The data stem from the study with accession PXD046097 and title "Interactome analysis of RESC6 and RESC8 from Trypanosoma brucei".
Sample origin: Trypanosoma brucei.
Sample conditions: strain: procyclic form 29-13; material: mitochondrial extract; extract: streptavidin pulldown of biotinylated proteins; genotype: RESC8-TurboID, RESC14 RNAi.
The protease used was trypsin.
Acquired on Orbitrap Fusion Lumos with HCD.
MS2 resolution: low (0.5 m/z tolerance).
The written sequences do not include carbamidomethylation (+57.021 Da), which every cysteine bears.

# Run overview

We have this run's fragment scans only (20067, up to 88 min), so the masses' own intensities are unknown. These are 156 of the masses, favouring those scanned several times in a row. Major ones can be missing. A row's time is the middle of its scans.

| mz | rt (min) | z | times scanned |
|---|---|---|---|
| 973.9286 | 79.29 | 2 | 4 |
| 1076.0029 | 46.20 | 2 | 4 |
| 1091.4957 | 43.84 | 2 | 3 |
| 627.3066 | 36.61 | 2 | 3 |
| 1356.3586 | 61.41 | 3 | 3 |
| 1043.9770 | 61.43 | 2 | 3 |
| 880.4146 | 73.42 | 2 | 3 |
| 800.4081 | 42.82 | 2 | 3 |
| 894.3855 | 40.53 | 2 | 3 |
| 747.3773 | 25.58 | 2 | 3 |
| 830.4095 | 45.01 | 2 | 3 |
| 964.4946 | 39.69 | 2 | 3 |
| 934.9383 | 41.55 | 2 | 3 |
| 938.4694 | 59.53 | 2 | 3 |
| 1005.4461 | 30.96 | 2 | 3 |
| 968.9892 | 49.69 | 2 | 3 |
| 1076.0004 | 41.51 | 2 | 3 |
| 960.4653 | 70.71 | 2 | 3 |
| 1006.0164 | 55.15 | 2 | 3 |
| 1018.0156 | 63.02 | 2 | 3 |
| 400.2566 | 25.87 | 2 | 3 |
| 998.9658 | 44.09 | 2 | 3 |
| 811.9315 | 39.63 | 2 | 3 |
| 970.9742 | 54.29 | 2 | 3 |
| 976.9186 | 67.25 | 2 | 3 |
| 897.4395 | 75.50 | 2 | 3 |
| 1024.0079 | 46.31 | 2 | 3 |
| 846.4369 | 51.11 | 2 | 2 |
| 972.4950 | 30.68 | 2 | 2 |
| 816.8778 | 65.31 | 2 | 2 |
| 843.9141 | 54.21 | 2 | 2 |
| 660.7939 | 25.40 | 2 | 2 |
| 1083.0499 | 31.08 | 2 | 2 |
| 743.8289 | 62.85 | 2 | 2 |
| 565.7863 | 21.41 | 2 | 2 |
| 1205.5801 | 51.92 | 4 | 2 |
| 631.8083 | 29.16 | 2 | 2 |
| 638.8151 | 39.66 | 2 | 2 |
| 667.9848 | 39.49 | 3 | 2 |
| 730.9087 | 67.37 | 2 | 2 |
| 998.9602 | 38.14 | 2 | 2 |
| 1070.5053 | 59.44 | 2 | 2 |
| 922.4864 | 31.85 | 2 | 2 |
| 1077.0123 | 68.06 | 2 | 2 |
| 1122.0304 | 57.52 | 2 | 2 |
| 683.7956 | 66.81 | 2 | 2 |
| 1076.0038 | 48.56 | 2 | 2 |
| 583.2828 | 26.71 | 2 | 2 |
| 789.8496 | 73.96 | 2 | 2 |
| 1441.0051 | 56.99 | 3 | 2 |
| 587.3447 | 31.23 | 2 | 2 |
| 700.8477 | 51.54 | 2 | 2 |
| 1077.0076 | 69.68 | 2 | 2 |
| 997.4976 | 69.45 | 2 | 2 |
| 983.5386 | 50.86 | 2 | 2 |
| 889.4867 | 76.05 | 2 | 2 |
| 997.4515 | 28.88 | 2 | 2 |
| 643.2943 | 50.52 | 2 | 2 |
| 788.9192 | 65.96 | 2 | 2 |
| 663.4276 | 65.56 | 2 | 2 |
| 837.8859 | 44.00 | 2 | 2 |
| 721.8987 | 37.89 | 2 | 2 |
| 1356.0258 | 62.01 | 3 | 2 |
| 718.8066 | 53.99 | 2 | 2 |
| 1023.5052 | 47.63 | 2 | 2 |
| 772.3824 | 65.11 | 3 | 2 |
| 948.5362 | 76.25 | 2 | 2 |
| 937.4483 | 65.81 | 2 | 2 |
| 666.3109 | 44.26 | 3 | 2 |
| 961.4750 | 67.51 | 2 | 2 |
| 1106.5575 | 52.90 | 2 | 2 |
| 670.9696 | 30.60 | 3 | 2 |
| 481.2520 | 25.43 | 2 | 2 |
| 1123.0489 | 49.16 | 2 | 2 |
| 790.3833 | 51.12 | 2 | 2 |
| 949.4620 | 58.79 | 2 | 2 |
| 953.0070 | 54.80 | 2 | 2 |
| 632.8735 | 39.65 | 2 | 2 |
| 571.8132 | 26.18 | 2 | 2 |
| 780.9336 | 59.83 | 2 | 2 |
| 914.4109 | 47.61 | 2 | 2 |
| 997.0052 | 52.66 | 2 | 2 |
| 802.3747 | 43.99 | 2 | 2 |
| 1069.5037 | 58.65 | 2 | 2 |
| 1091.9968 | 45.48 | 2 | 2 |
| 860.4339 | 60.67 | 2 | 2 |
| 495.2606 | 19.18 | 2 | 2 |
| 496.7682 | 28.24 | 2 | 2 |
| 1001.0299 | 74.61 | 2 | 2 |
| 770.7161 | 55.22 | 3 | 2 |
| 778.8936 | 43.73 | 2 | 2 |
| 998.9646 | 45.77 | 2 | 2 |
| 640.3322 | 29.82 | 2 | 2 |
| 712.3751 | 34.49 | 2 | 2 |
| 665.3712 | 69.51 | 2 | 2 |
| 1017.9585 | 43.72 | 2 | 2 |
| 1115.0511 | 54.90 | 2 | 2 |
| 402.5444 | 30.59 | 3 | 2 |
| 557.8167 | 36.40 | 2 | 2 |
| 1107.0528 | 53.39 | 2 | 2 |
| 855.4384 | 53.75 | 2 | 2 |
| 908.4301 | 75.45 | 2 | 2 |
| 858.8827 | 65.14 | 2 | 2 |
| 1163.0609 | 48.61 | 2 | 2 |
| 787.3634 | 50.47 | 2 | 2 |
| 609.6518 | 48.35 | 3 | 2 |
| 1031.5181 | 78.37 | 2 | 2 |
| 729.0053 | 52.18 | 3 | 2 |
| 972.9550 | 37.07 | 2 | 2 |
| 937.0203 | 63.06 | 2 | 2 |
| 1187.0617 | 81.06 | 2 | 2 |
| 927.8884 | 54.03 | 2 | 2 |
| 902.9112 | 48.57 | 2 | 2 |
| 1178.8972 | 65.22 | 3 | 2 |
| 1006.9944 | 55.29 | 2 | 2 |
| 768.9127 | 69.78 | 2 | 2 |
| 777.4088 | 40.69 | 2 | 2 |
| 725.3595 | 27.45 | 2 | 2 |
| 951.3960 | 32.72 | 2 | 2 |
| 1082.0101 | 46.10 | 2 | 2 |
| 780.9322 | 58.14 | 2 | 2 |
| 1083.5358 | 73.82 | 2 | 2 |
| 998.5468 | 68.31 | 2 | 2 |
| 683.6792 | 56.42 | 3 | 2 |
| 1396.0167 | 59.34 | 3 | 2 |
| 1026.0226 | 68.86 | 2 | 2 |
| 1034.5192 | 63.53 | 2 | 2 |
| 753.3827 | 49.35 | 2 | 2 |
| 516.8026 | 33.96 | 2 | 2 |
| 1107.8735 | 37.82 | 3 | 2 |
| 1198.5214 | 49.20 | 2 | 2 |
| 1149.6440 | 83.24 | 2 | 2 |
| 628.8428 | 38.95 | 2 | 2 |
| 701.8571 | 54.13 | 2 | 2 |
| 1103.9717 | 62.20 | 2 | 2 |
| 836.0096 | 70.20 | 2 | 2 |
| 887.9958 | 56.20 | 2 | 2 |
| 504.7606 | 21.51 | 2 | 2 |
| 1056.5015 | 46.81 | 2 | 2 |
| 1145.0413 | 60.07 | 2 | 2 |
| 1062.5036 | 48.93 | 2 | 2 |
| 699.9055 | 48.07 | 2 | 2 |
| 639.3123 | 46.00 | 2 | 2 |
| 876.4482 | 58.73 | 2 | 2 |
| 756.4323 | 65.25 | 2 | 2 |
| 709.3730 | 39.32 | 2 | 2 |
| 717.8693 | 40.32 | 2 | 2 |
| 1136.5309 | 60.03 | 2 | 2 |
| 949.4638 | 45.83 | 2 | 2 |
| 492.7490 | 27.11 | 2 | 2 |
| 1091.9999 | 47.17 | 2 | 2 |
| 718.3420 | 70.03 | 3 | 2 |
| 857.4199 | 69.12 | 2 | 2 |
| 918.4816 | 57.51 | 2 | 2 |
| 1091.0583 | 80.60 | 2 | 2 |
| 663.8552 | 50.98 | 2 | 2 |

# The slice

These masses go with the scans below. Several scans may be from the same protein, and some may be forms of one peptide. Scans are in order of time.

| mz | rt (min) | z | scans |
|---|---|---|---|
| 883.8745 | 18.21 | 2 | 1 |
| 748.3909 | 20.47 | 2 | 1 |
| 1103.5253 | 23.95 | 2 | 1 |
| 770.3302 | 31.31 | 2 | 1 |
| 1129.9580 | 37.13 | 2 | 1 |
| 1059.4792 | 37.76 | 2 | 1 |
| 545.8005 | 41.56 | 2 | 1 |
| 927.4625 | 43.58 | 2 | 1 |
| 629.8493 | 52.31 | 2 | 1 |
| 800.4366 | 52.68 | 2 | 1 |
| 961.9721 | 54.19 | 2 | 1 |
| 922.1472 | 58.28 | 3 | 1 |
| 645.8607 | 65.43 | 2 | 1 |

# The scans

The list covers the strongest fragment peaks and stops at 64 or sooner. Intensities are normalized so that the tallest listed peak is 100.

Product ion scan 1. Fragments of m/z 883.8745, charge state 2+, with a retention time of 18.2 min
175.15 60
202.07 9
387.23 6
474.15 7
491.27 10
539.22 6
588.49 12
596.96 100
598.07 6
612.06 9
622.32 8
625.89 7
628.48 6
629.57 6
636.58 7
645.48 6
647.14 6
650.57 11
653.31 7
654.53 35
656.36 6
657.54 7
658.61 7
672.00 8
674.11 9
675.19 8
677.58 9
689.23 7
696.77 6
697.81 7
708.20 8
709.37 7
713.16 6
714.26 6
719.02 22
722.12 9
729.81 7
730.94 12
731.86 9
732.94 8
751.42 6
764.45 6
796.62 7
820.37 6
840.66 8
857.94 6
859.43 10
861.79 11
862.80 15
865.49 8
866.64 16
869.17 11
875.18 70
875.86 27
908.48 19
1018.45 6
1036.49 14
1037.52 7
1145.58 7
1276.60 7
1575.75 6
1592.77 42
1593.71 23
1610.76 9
Peptide candidates:
1. SNEEDRQGTQMSNDR: 99%
From: C2 domain-containing protein (Tb07.28B13.500, Q57WH0)
Identified fragments: 596.96 is y10 2+; 875.18 is prec-H2O 2+; 175.15 is y1; 1592.77 is b14; 654.53 is y11 2+; 875.86 is prec-NH3 2+; 1593.71 is b14 isotope; 719.02 is y12 2+; 908.48 is y8; 1036.49 is y9; 491.27 is y4; 859.43 is b7; 202.07 is b2; 840.66 is y14 2+; 622.32 is y5; 474.15 is y4-NH3; 1276.60 is b11; 1037.52 is y9 isotope; 1145.58 is b10; 1018.45 is y9-H2O; 714.26 is b6-NH3; 387.23 is y3-NH3; 645.48 is y11-H2O 2+; 1575.75 is b14-NH3

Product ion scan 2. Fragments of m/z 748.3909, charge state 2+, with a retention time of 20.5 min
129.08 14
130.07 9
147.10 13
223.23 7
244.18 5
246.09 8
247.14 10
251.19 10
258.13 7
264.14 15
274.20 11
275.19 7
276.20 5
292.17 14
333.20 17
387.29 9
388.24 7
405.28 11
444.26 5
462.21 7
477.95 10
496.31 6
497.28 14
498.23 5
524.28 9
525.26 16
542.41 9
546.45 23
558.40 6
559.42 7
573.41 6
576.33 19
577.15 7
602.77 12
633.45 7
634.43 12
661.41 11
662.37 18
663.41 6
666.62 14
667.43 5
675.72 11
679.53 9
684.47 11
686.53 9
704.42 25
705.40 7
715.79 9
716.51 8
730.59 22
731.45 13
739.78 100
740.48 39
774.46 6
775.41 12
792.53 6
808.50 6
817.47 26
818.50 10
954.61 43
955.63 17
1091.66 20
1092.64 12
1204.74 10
Peptide candidates:
1. QYLHHIKNEGEK: 99%
From: fructose-bisphosphatase (Tb09.211.0540, Q38EA4)
Identified fragments: 739.78 is prec-H2O 2+; 954.61 is y8; 817.47 is y7; 704.42 is y6; 546.45 is y9 2+; 1091.66 is y9; 576.33 is y5; 662.37 is b5-NH3; 333.20 is y3; 955.63 is y8 isotope; 525.26 is b4-NH3; 264.14 is a2; 292.17 is b2; 129.08 is y1-H2O; 147.10 is y1; 775.41 is b6-NH3; 1092.64 is y9 isotope; 684.47 is y11 2+; 405.28 is b3; 274.20 is b2-H2O; 661.41 is b5-H2O; 477.95 is y8 2+; 1204.74 is y10; 818.50 is y7 isotope; 524.28 is b4-H2O; 542.41 is b4; 387.29 is b3-H2O; 679.53 is b5; 705.40 is y6 isotope; 559.42 is y5-NH3; 258.13 is y2-H2O; 462.21 is y4; 577.15 is y5 isotope; 774.46 is b6-H2O; 558.40 is y5-H2O; 792.53 is b6; 663.41 is b5-NH3 isotope; 444.26 is y4-H2O; 276.20 is y2

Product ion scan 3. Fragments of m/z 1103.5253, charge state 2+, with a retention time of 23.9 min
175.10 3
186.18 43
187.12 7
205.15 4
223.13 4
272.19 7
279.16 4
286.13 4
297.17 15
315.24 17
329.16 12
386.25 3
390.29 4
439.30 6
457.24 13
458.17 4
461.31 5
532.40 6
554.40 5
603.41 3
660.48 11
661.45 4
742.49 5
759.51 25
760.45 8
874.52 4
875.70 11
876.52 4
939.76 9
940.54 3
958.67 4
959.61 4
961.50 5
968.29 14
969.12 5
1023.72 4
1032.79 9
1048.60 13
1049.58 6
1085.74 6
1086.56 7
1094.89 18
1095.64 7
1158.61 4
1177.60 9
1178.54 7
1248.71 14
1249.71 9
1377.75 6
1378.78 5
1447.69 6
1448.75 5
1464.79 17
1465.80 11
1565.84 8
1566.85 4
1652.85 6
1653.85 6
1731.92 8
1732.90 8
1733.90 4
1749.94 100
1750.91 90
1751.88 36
Peptide candidates:
1. AAEGKPSTSEAESSDVGAAANTR: 99%
From: C2 domain-containing protein (Tb07.28B13.500, Q57WH0)
Identified fragments: 1749.94 is y18; 1750.91 is y18 isotope; 759.51 is y8; 1094.89 is prec-H2O 2+; 1464.79 is y15; 968.29 is y20 2+; 1248.71 is y13; 457.24 is b5; 1048.60 is y11; 329.16 is b4; 660.48 is y7; 875.70 is y18 2+; 1465.80 is y15 isotope; 1249.71 is y13 isotope; 939.76 is y19 2+; 1032.79 is y21 2+; 1177.60 is y12; 760.45 is y8 isotope; 1565.84 is y16; 1731.92 is y18-H2O; 272.19 is b3; 1178.54 is y12 isotope; 1377.75 is y14; 1049.58 is y11 isotope; 1653.85 is y17 isotope; 532.40 is y5; 1652.85 is y17; 439.30 is b5-H2O; 961.50 is y10; 554.40 is b6; 461.31 is y4; 1378.78 is y14 isotope; 1158.61 is b12; 1023.72 is y21-H2O 2+; 661.45 is y7 isotope; 1566.85 is y16 isotope; 874.52 is y9; 390.29 is y3; 458.17 is b5 isotope; 958.67 is b10; 603.41 is y6; 175.10 is y1

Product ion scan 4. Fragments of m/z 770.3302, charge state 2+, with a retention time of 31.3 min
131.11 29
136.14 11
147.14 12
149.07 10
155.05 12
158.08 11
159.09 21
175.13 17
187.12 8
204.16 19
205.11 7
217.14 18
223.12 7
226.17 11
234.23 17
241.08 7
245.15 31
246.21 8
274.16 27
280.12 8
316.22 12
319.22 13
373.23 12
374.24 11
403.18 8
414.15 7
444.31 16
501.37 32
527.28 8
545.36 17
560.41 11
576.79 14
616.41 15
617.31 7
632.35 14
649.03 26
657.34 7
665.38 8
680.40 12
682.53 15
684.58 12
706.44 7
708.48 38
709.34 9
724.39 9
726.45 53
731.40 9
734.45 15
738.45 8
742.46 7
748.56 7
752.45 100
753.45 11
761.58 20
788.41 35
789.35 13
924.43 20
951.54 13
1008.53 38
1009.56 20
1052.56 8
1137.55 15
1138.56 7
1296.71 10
Peptide candidates:
1. SADEEGYGDDGPLSK: 99%
From: C2 domain-containing protein (Tb07.28B13.500, Q57WH0)
Identified fragments: 752.45 is b7; 1008.53 is y10; 788.41 is y8; 501.37 is y5; 131.11 is a2; 274.16 is b3; 159.09 is b2; 1009.56 is y10 isotope; 761.58 is prec-H2O 2+; 924.43 is b9; 217.14 is y2-NH3; 234.23 is y2; 444.31 is y4; 616.41 is y6; 1137.55 is y11; 682.53 is y13-H2O 2+; 951.54 is y9; 789.35 is y8 isotope; 147.14 is y1; 753.45 is b7 isotope; 136.14 is Imm-Y; 724.39 is a7; 731.40 is y7; 403.18 is b4; 1138.56 is y11 isotope; 617.31 is y6 isotope

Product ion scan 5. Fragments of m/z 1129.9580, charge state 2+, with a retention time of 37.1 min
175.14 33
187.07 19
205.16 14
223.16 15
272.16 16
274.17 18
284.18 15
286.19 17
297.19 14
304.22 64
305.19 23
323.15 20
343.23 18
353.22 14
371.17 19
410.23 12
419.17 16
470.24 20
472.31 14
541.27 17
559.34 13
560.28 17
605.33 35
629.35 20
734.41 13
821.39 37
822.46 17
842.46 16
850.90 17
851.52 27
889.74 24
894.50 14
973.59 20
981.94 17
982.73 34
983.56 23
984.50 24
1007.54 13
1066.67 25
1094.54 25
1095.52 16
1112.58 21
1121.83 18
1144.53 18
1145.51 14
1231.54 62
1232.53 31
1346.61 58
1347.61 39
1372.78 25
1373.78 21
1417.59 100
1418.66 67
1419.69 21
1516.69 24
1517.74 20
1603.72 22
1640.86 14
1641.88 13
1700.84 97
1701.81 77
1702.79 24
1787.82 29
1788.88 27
Peptide candidates:
1. DGLGESPSVADSCYSEGEDER: 99%
From: ATPase, putative (Tb10.6k15.2460, Q38AF7)
Identified fragments: 1417.59 is y12; 1700.84 is y15; 1701.81 is y15 isotope; 1418.66 is y12 isotope; 304.22 is y2; 1231.54 is y10; 1346.61 is y11; 1347.61 is y11 isotope; 821.39 is y7; 605.33 is y5; 175.14 is y1; 1232.53 is y10 isotope; 1787.82 is y16; 1788.88 is y16 isotope; 1516.69 is y13; 984.50 is y8; 1603.72 is y14; 1517.74 is y13 isotope; 1144.53 is y9; 343.23 is b4; 286.19 is b3; 850.90 is y15 2+; 822.46 is y7 isotope; 541.27 is b6-H2O; 842.46 is b9; 419.17 is y3; 894.50 is y16 2+; 472.31 is b5; 1145.51 is y9 isotope; 559.34 is b6; 734.41 is y6

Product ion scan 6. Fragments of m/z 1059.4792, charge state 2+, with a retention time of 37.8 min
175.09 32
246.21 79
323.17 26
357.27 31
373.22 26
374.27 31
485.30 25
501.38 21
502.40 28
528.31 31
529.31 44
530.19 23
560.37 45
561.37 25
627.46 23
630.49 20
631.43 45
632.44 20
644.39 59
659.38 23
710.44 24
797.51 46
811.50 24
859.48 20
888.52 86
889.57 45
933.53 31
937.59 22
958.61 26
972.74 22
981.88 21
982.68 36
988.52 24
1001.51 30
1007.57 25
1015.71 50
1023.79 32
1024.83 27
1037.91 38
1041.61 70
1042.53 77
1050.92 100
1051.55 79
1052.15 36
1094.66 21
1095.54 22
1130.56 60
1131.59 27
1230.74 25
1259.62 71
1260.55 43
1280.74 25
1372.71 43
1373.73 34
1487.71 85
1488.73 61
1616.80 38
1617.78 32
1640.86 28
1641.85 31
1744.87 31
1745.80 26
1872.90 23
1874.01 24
Peptide candidates:
1. RNEEN[Deamidated]EDLEELDEQQVK: 60%
2. RN[Deamidated]EENEDLEELDEQQVK: 25%
From: C2 domain-containing protein (Tb07.28B13.500, Q57WH0)
Identified fragments, assuming the first: 1050.92 is prec-H2O 2+; 888.52 is b7; 1487.71 is b12; 246.21 is y2; 1259.62 is b10; 1488.73 is b12 isotope; 1130.56 is b9; 644.39 is b5; 889.57 is b7 isotope; 631.43 is y5; 529.31 is b4; 1372.71 is b11; 1260.55 is b10 isotope; 1616.80 is b13; 1373.73 is b11 isotope; 1617.78 is b13 isotope; 374.27 is y3; 1744.87 is b14; 357.27 is y3-NH3; 1001.51 is b8; 502.40 is y4; 1131.59 is b9 isotope; 1745.80 is b14 isotope; 485.30 is y4-NH3; 1230.74 is y10; 988.52 is y8; 1874.01 is b15 isotope; 1872.90 is b15; 627.46 is b5-NH3; 972.74 is y16-H2O 2+; 981.88 is y16 2+; 501.38 is a4; 632.44 is y5 isotope; 630.49 is b10 2+; 859.48 is y7

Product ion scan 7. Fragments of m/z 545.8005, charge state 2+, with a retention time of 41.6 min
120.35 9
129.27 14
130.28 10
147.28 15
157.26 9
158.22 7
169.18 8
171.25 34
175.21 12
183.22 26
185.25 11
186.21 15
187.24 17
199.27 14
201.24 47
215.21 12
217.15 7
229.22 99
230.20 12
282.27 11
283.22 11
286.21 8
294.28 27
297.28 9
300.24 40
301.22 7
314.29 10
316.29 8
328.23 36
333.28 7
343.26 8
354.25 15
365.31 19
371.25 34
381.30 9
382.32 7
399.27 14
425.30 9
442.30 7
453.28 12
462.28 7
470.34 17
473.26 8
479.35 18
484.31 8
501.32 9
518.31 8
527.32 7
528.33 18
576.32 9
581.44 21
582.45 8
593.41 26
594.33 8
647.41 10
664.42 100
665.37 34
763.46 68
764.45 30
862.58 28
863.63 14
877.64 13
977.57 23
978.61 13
Peptide candidates:
1. LDVVANNAFK: 99%
From: fructose-bisphosphatase (Tb09.211.0540, Q38EA4)
Identified fragments: 664.42 is y6; 229.22 is b2; 763.46 is y7; 201.24 is a2; 300.24 is a3; 328.23 is b3; 665.37 is y6 isotope; 764.45 is y7 isotope; 862.58 is y8; 294.28 is y2; 593.41 is y5; 977.57 is y9; 365.31 is y3; 479.35 is y4; 470.34 is a5; 147.28 is y1; 129.27 is y1-H2O; 863.63 is y8 isotope; 399.27 is a4; 978.61 is y9 isotope; 647.41 is y6-NH3; 576.32 is y5-NH3; 297.28 is y5 2+; 462.28 is y4-NH3

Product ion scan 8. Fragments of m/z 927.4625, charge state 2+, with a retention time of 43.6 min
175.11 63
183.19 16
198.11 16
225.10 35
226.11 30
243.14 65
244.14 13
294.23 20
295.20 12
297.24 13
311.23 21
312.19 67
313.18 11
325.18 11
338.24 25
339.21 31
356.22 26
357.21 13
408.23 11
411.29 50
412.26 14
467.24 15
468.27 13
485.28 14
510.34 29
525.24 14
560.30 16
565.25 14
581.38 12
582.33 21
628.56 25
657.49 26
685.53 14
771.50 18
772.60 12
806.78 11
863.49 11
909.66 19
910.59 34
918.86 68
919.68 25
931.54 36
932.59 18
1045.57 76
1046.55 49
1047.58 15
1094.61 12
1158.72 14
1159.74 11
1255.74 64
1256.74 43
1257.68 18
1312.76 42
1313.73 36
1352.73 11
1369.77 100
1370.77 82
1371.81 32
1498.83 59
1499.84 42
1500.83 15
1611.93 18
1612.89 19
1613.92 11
Peptide candidates:
1. QNLEGGPINCNFVVHR: 99%
From: C2 domain-containing protein (Tb07.28B13.500, Q57WH0)
Identified fragments: 1369.77 is y12; 1370.77 is y12 isotope; 1045.57 is y8; 918.86 is prec-H2O 2+; 312.19 is y2; 243.14 is b2; 1255.74 is y10; 175.11 is y1; 1498.83 is y13; 411.29 is y3; 1046.55 is y8 isotope; 1256.74 is y10 isotope; 1312.76 is y11; 1499.84 is y13 isotope; 1313.73 is y11 isotope; 931.54 is y7; 225.10 is b2-H2O; 339.21 is b3-NH3; 510.34 is y4; 356.22 is b3; 657.49 is y5; 628.56 is y10 2+; 338.24 is b3-H2O; 582.33 is b6-NH3; 294.23 is y2-H2O; 1612.89 is y14 isotope; 771.50 is y6; 932.59 is y7 isotope; 1611.93 is y14; 467.24 is b4-H2O; 412.26 is y3 isotope; 1158.72 is y9; 525.24 is b5-NH3; 685.53 is y12 2+; 485.28 is b4; 581.38 is b6-H2O; 806.78 is y14 2+; 1352.73 is y12-NH3; 1159.74 is y9 isotope; 863.49 is y15 2+

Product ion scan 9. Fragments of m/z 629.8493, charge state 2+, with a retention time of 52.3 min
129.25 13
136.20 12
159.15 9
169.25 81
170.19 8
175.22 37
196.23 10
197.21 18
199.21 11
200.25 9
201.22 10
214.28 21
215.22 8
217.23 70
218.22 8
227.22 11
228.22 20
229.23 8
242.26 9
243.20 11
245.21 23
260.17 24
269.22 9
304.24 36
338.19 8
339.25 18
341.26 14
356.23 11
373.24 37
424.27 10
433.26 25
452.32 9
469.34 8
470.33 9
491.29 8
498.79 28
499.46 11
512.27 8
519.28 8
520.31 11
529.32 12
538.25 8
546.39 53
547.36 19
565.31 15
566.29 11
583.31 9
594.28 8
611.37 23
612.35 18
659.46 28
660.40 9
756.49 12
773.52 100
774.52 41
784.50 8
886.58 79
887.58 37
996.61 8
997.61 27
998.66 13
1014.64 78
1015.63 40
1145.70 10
Peptide candidates:
1. LMQINIIEER: 99%
From: C2 domain-containing protein (Tb07.28B13.500, Q57WH0)
Identified fragments: 773.52 is y6; 886.58 is y7; 1014.64 is y8; 217.23 is a2; 546.39 is y4; 774.52 is y6 isotope; 1015.63 is y8 isotope; 373.24 is b3; 175.22 is y1; 887.58 is y7 isotope; 304.24 is y2; 659.46 is y5; 997.61 is y8-NH3; 433.26 is y3; 245.21 is b2; 547.36 is y4 isotope; 998.66 is y8-NH3 isotope; 529.32 is y4-NH3; 756.49 is y6-NH3; 356.23 is b3-NH3; 227.22 is b2-H2O; 1145.70 is y9; 583.31 is b5-NH3; 660.40 is y5 isotope; 469.34 is b4-NH3; 996.61 is y8-H2O

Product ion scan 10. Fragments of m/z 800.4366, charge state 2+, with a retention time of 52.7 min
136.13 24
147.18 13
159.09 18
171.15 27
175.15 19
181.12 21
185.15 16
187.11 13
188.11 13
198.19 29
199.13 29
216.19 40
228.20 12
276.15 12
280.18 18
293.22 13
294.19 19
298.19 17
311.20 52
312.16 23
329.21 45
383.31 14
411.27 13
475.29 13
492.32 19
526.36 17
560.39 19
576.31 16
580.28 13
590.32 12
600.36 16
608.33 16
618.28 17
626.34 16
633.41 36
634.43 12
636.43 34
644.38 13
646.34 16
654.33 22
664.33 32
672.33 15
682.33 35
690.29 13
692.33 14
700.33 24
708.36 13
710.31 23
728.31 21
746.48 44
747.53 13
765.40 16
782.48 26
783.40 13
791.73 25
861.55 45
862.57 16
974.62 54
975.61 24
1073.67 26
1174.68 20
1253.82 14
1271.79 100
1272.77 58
Peptide candidates:
1. QSLPTVIDLGTQAEK: 99%
From: Adenylate kinase (Tb11.02.0990, Q386G1)
Identified fragments: 1271.79 is y12; 1272.77 is y12 isotope; 974.62 is y9; 311.20 is b3-H2O; 329.21 is b3; 861.55 is y8; 746.48 is y7; 216.19 is b2; 633.41 is y6; 636.43 is y12 2+; 199.13 is b2-NH3; 198.19 is b2-H2O; 1073.67 is y10; 791.73 is prec-H2O 2+; 975.61 is y9 isotope; 1174.68 is y11; 862.57 is y8 isotope; 608.33 is b6-H2O; 576.31 is y5; 626.34 is b6; 1253.82 is b12; 747.53 is y7 isotope; 147.18 is y1; 475.29 is y4; 634.43 is y6 isotope; 276.15 is y2

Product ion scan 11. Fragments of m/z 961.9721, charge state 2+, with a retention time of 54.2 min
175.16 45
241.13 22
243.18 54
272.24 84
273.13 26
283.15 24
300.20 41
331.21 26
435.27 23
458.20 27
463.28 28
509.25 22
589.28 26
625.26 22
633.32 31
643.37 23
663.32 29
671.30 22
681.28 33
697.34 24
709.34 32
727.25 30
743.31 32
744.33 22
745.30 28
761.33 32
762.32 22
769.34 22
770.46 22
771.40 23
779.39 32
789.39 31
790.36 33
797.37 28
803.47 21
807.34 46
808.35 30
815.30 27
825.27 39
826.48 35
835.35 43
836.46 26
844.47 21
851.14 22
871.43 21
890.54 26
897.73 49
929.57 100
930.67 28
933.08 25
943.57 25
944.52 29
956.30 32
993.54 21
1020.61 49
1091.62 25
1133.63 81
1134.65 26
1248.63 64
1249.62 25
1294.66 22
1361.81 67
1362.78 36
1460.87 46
Peptide candidates:
1. NQGYVLDGFPETVEQAR: 99%
From: Adenylate kinase (Tb11.02.0990, Q386G1)
Identified fragments: 929.57 is y8; 272.24 is a3; 1133.63 is y10; 1361.81 is y12; 1248.63 is y11; 243.18 is b2; 1460.87 is y13; 175.16 is y1; 300.20 is b3; 1362.78 is y12 isotope; 681.28 is y12 2+; 790.36 is b7; 463.28 is b4; 930.67 is y8 isotope; 1134.65 is y10 isotope; 1091.62 is b10; 1249.62 is y11 isotope; 283.15 is b3-NH3; 435.27 is a4; 803.47 is y14-H2O 2+

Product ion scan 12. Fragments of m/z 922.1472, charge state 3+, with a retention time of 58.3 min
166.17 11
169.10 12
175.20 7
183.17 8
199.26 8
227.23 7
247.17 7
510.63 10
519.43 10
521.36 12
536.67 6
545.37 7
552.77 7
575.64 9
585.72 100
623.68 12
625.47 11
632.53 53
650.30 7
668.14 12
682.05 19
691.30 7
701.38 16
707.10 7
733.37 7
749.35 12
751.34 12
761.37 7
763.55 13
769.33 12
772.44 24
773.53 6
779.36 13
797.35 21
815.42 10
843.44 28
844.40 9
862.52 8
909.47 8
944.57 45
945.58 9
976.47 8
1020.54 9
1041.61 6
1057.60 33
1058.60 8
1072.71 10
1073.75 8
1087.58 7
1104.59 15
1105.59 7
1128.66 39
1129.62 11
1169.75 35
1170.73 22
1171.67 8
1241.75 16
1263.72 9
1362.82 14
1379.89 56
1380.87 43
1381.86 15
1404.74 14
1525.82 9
Peptide candidates:
1. VM[Oxidation]EDEELNQPAIPLPPTTLDELRK: 90%
From: C2 domain-containing protein (Tb07.28B13.500, Q57WH0)
Identified fragments: 585.72 is y10 2+; 1379.89 is y12; 1380.87 is y12 isotope; 1128.66 is y20-H2O 2+; 1169.75 is y10; 1170.73 is y10 isotope; 797.35 is y21 3+; 1104.59 is b9; 1362.82 is y12-NH3; 749.35 is b6; 1072.71 is y9; 1073.75 is y9 isotope; 862.52 is b7; 976.47 is b8; 1105.59 is b9 isotope; 552.77 is b9 2+; 545.37 is y4; 1087.58 is b9-NH3; 247.17 is b2

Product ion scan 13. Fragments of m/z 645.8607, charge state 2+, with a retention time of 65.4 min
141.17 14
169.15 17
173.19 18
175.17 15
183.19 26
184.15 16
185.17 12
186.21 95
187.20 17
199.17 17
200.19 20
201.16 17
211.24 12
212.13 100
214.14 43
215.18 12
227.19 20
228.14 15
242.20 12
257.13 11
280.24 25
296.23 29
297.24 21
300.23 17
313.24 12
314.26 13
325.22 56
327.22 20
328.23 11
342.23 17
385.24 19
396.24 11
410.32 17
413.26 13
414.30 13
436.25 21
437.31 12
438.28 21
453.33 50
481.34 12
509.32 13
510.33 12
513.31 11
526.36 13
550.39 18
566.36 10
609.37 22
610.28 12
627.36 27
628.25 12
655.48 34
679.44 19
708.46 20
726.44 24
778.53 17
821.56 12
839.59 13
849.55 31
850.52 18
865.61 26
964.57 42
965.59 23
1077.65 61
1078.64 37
Peptide candidates:
1. NVLDAVELYVR: 99%
From: Uncharacterized protein (Tb11.01.4380, Q382S7)
Identified fragments: 186.21 is a2; 1077.65 is y9; 214.14 is b2; 964.57 is y8; 1078.64 is y9 isotope; 849.55 is y7; 965.59 is y8 isotope; 327.22 is b3; 679.44 is y5; 550.39 is y4; 850.52 is y7 isotope; 778.53 is y6; 175.17 is y1; 437.31 is y3; 513.31 is b5

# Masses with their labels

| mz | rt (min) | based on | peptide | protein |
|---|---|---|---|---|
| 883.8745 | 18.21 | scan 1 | SNEEDRQGTQMSNDR | Tb07.28B13.500 |
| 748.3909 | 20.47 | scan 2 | QYLHHIKNEGEK | fructose-bisphosphatase (Q38EA4) |
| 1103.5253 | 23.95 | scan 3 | AAEGKPSTSEAESSDVGAAANTR | Tb07.28B13.500 |
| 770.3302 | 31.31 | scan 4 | SADEEGYGDDGPLSK | Tb07.28B13.500 |
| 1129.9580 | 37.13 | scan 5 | DGLGESPSVADSCYSEGEDER | ATPase, putative (Q38AF7) |
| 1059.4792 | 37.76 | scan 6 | RNEEN[Deamidated]EDLEELDEQQVK (site uncertain) | Tb07.28B13.500 |
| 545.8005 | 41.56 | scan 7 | LDVVANNAFK | fructose-bisphosphatase (Q38EA4) |
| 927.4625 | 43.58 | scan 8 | QNLEGGPINCNFVVHR | Tb07.28B13.500 |
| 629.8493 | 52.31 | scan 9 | LMQINIIEER | Tb07.28B13.500 |
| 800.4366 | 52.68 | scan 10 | QSLPTVIDLGTQAEK | Adenylate kinase (Q386G1) |
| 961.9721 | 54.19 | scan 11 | NQGYVLDGFPETVEQAR | Adenylate kinase (Q386G1) |
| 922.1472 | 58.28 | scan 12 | VM[Oxidation]EDEELNQPAIPLPPTTLDELRK | Tb07.28B13.500 |
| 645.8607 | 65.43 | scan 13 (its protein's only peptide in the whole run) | NVLDAVELYVR | Uncharacterized protein (Q382S7) (rests on one peptide) |

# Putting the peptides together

- Scans 1, 3, 4, 6, 8, 9 and 12: 7 peptides of C2 domain-containing protein (Tb07.28B13.500, Q57WH0). These scans cover residues 69-78, 97-120, 271-286, 428-442, 755-771, 934-948 and 1117-1139 of its 1241 residues.
- Scans 2 and 7: 2 peptides of fructose-bisphosphatase (Tb09.211.0540, Q38EA4). These scans cover residues 72-81 and 230-241 of its 350 residues.
- Scans 10 and 11: 2 peptides of Adenylate kinase (Tb11.02.0990, Q386G1). These scans cover residues 83-97 and 699-715 of its 1017 residues.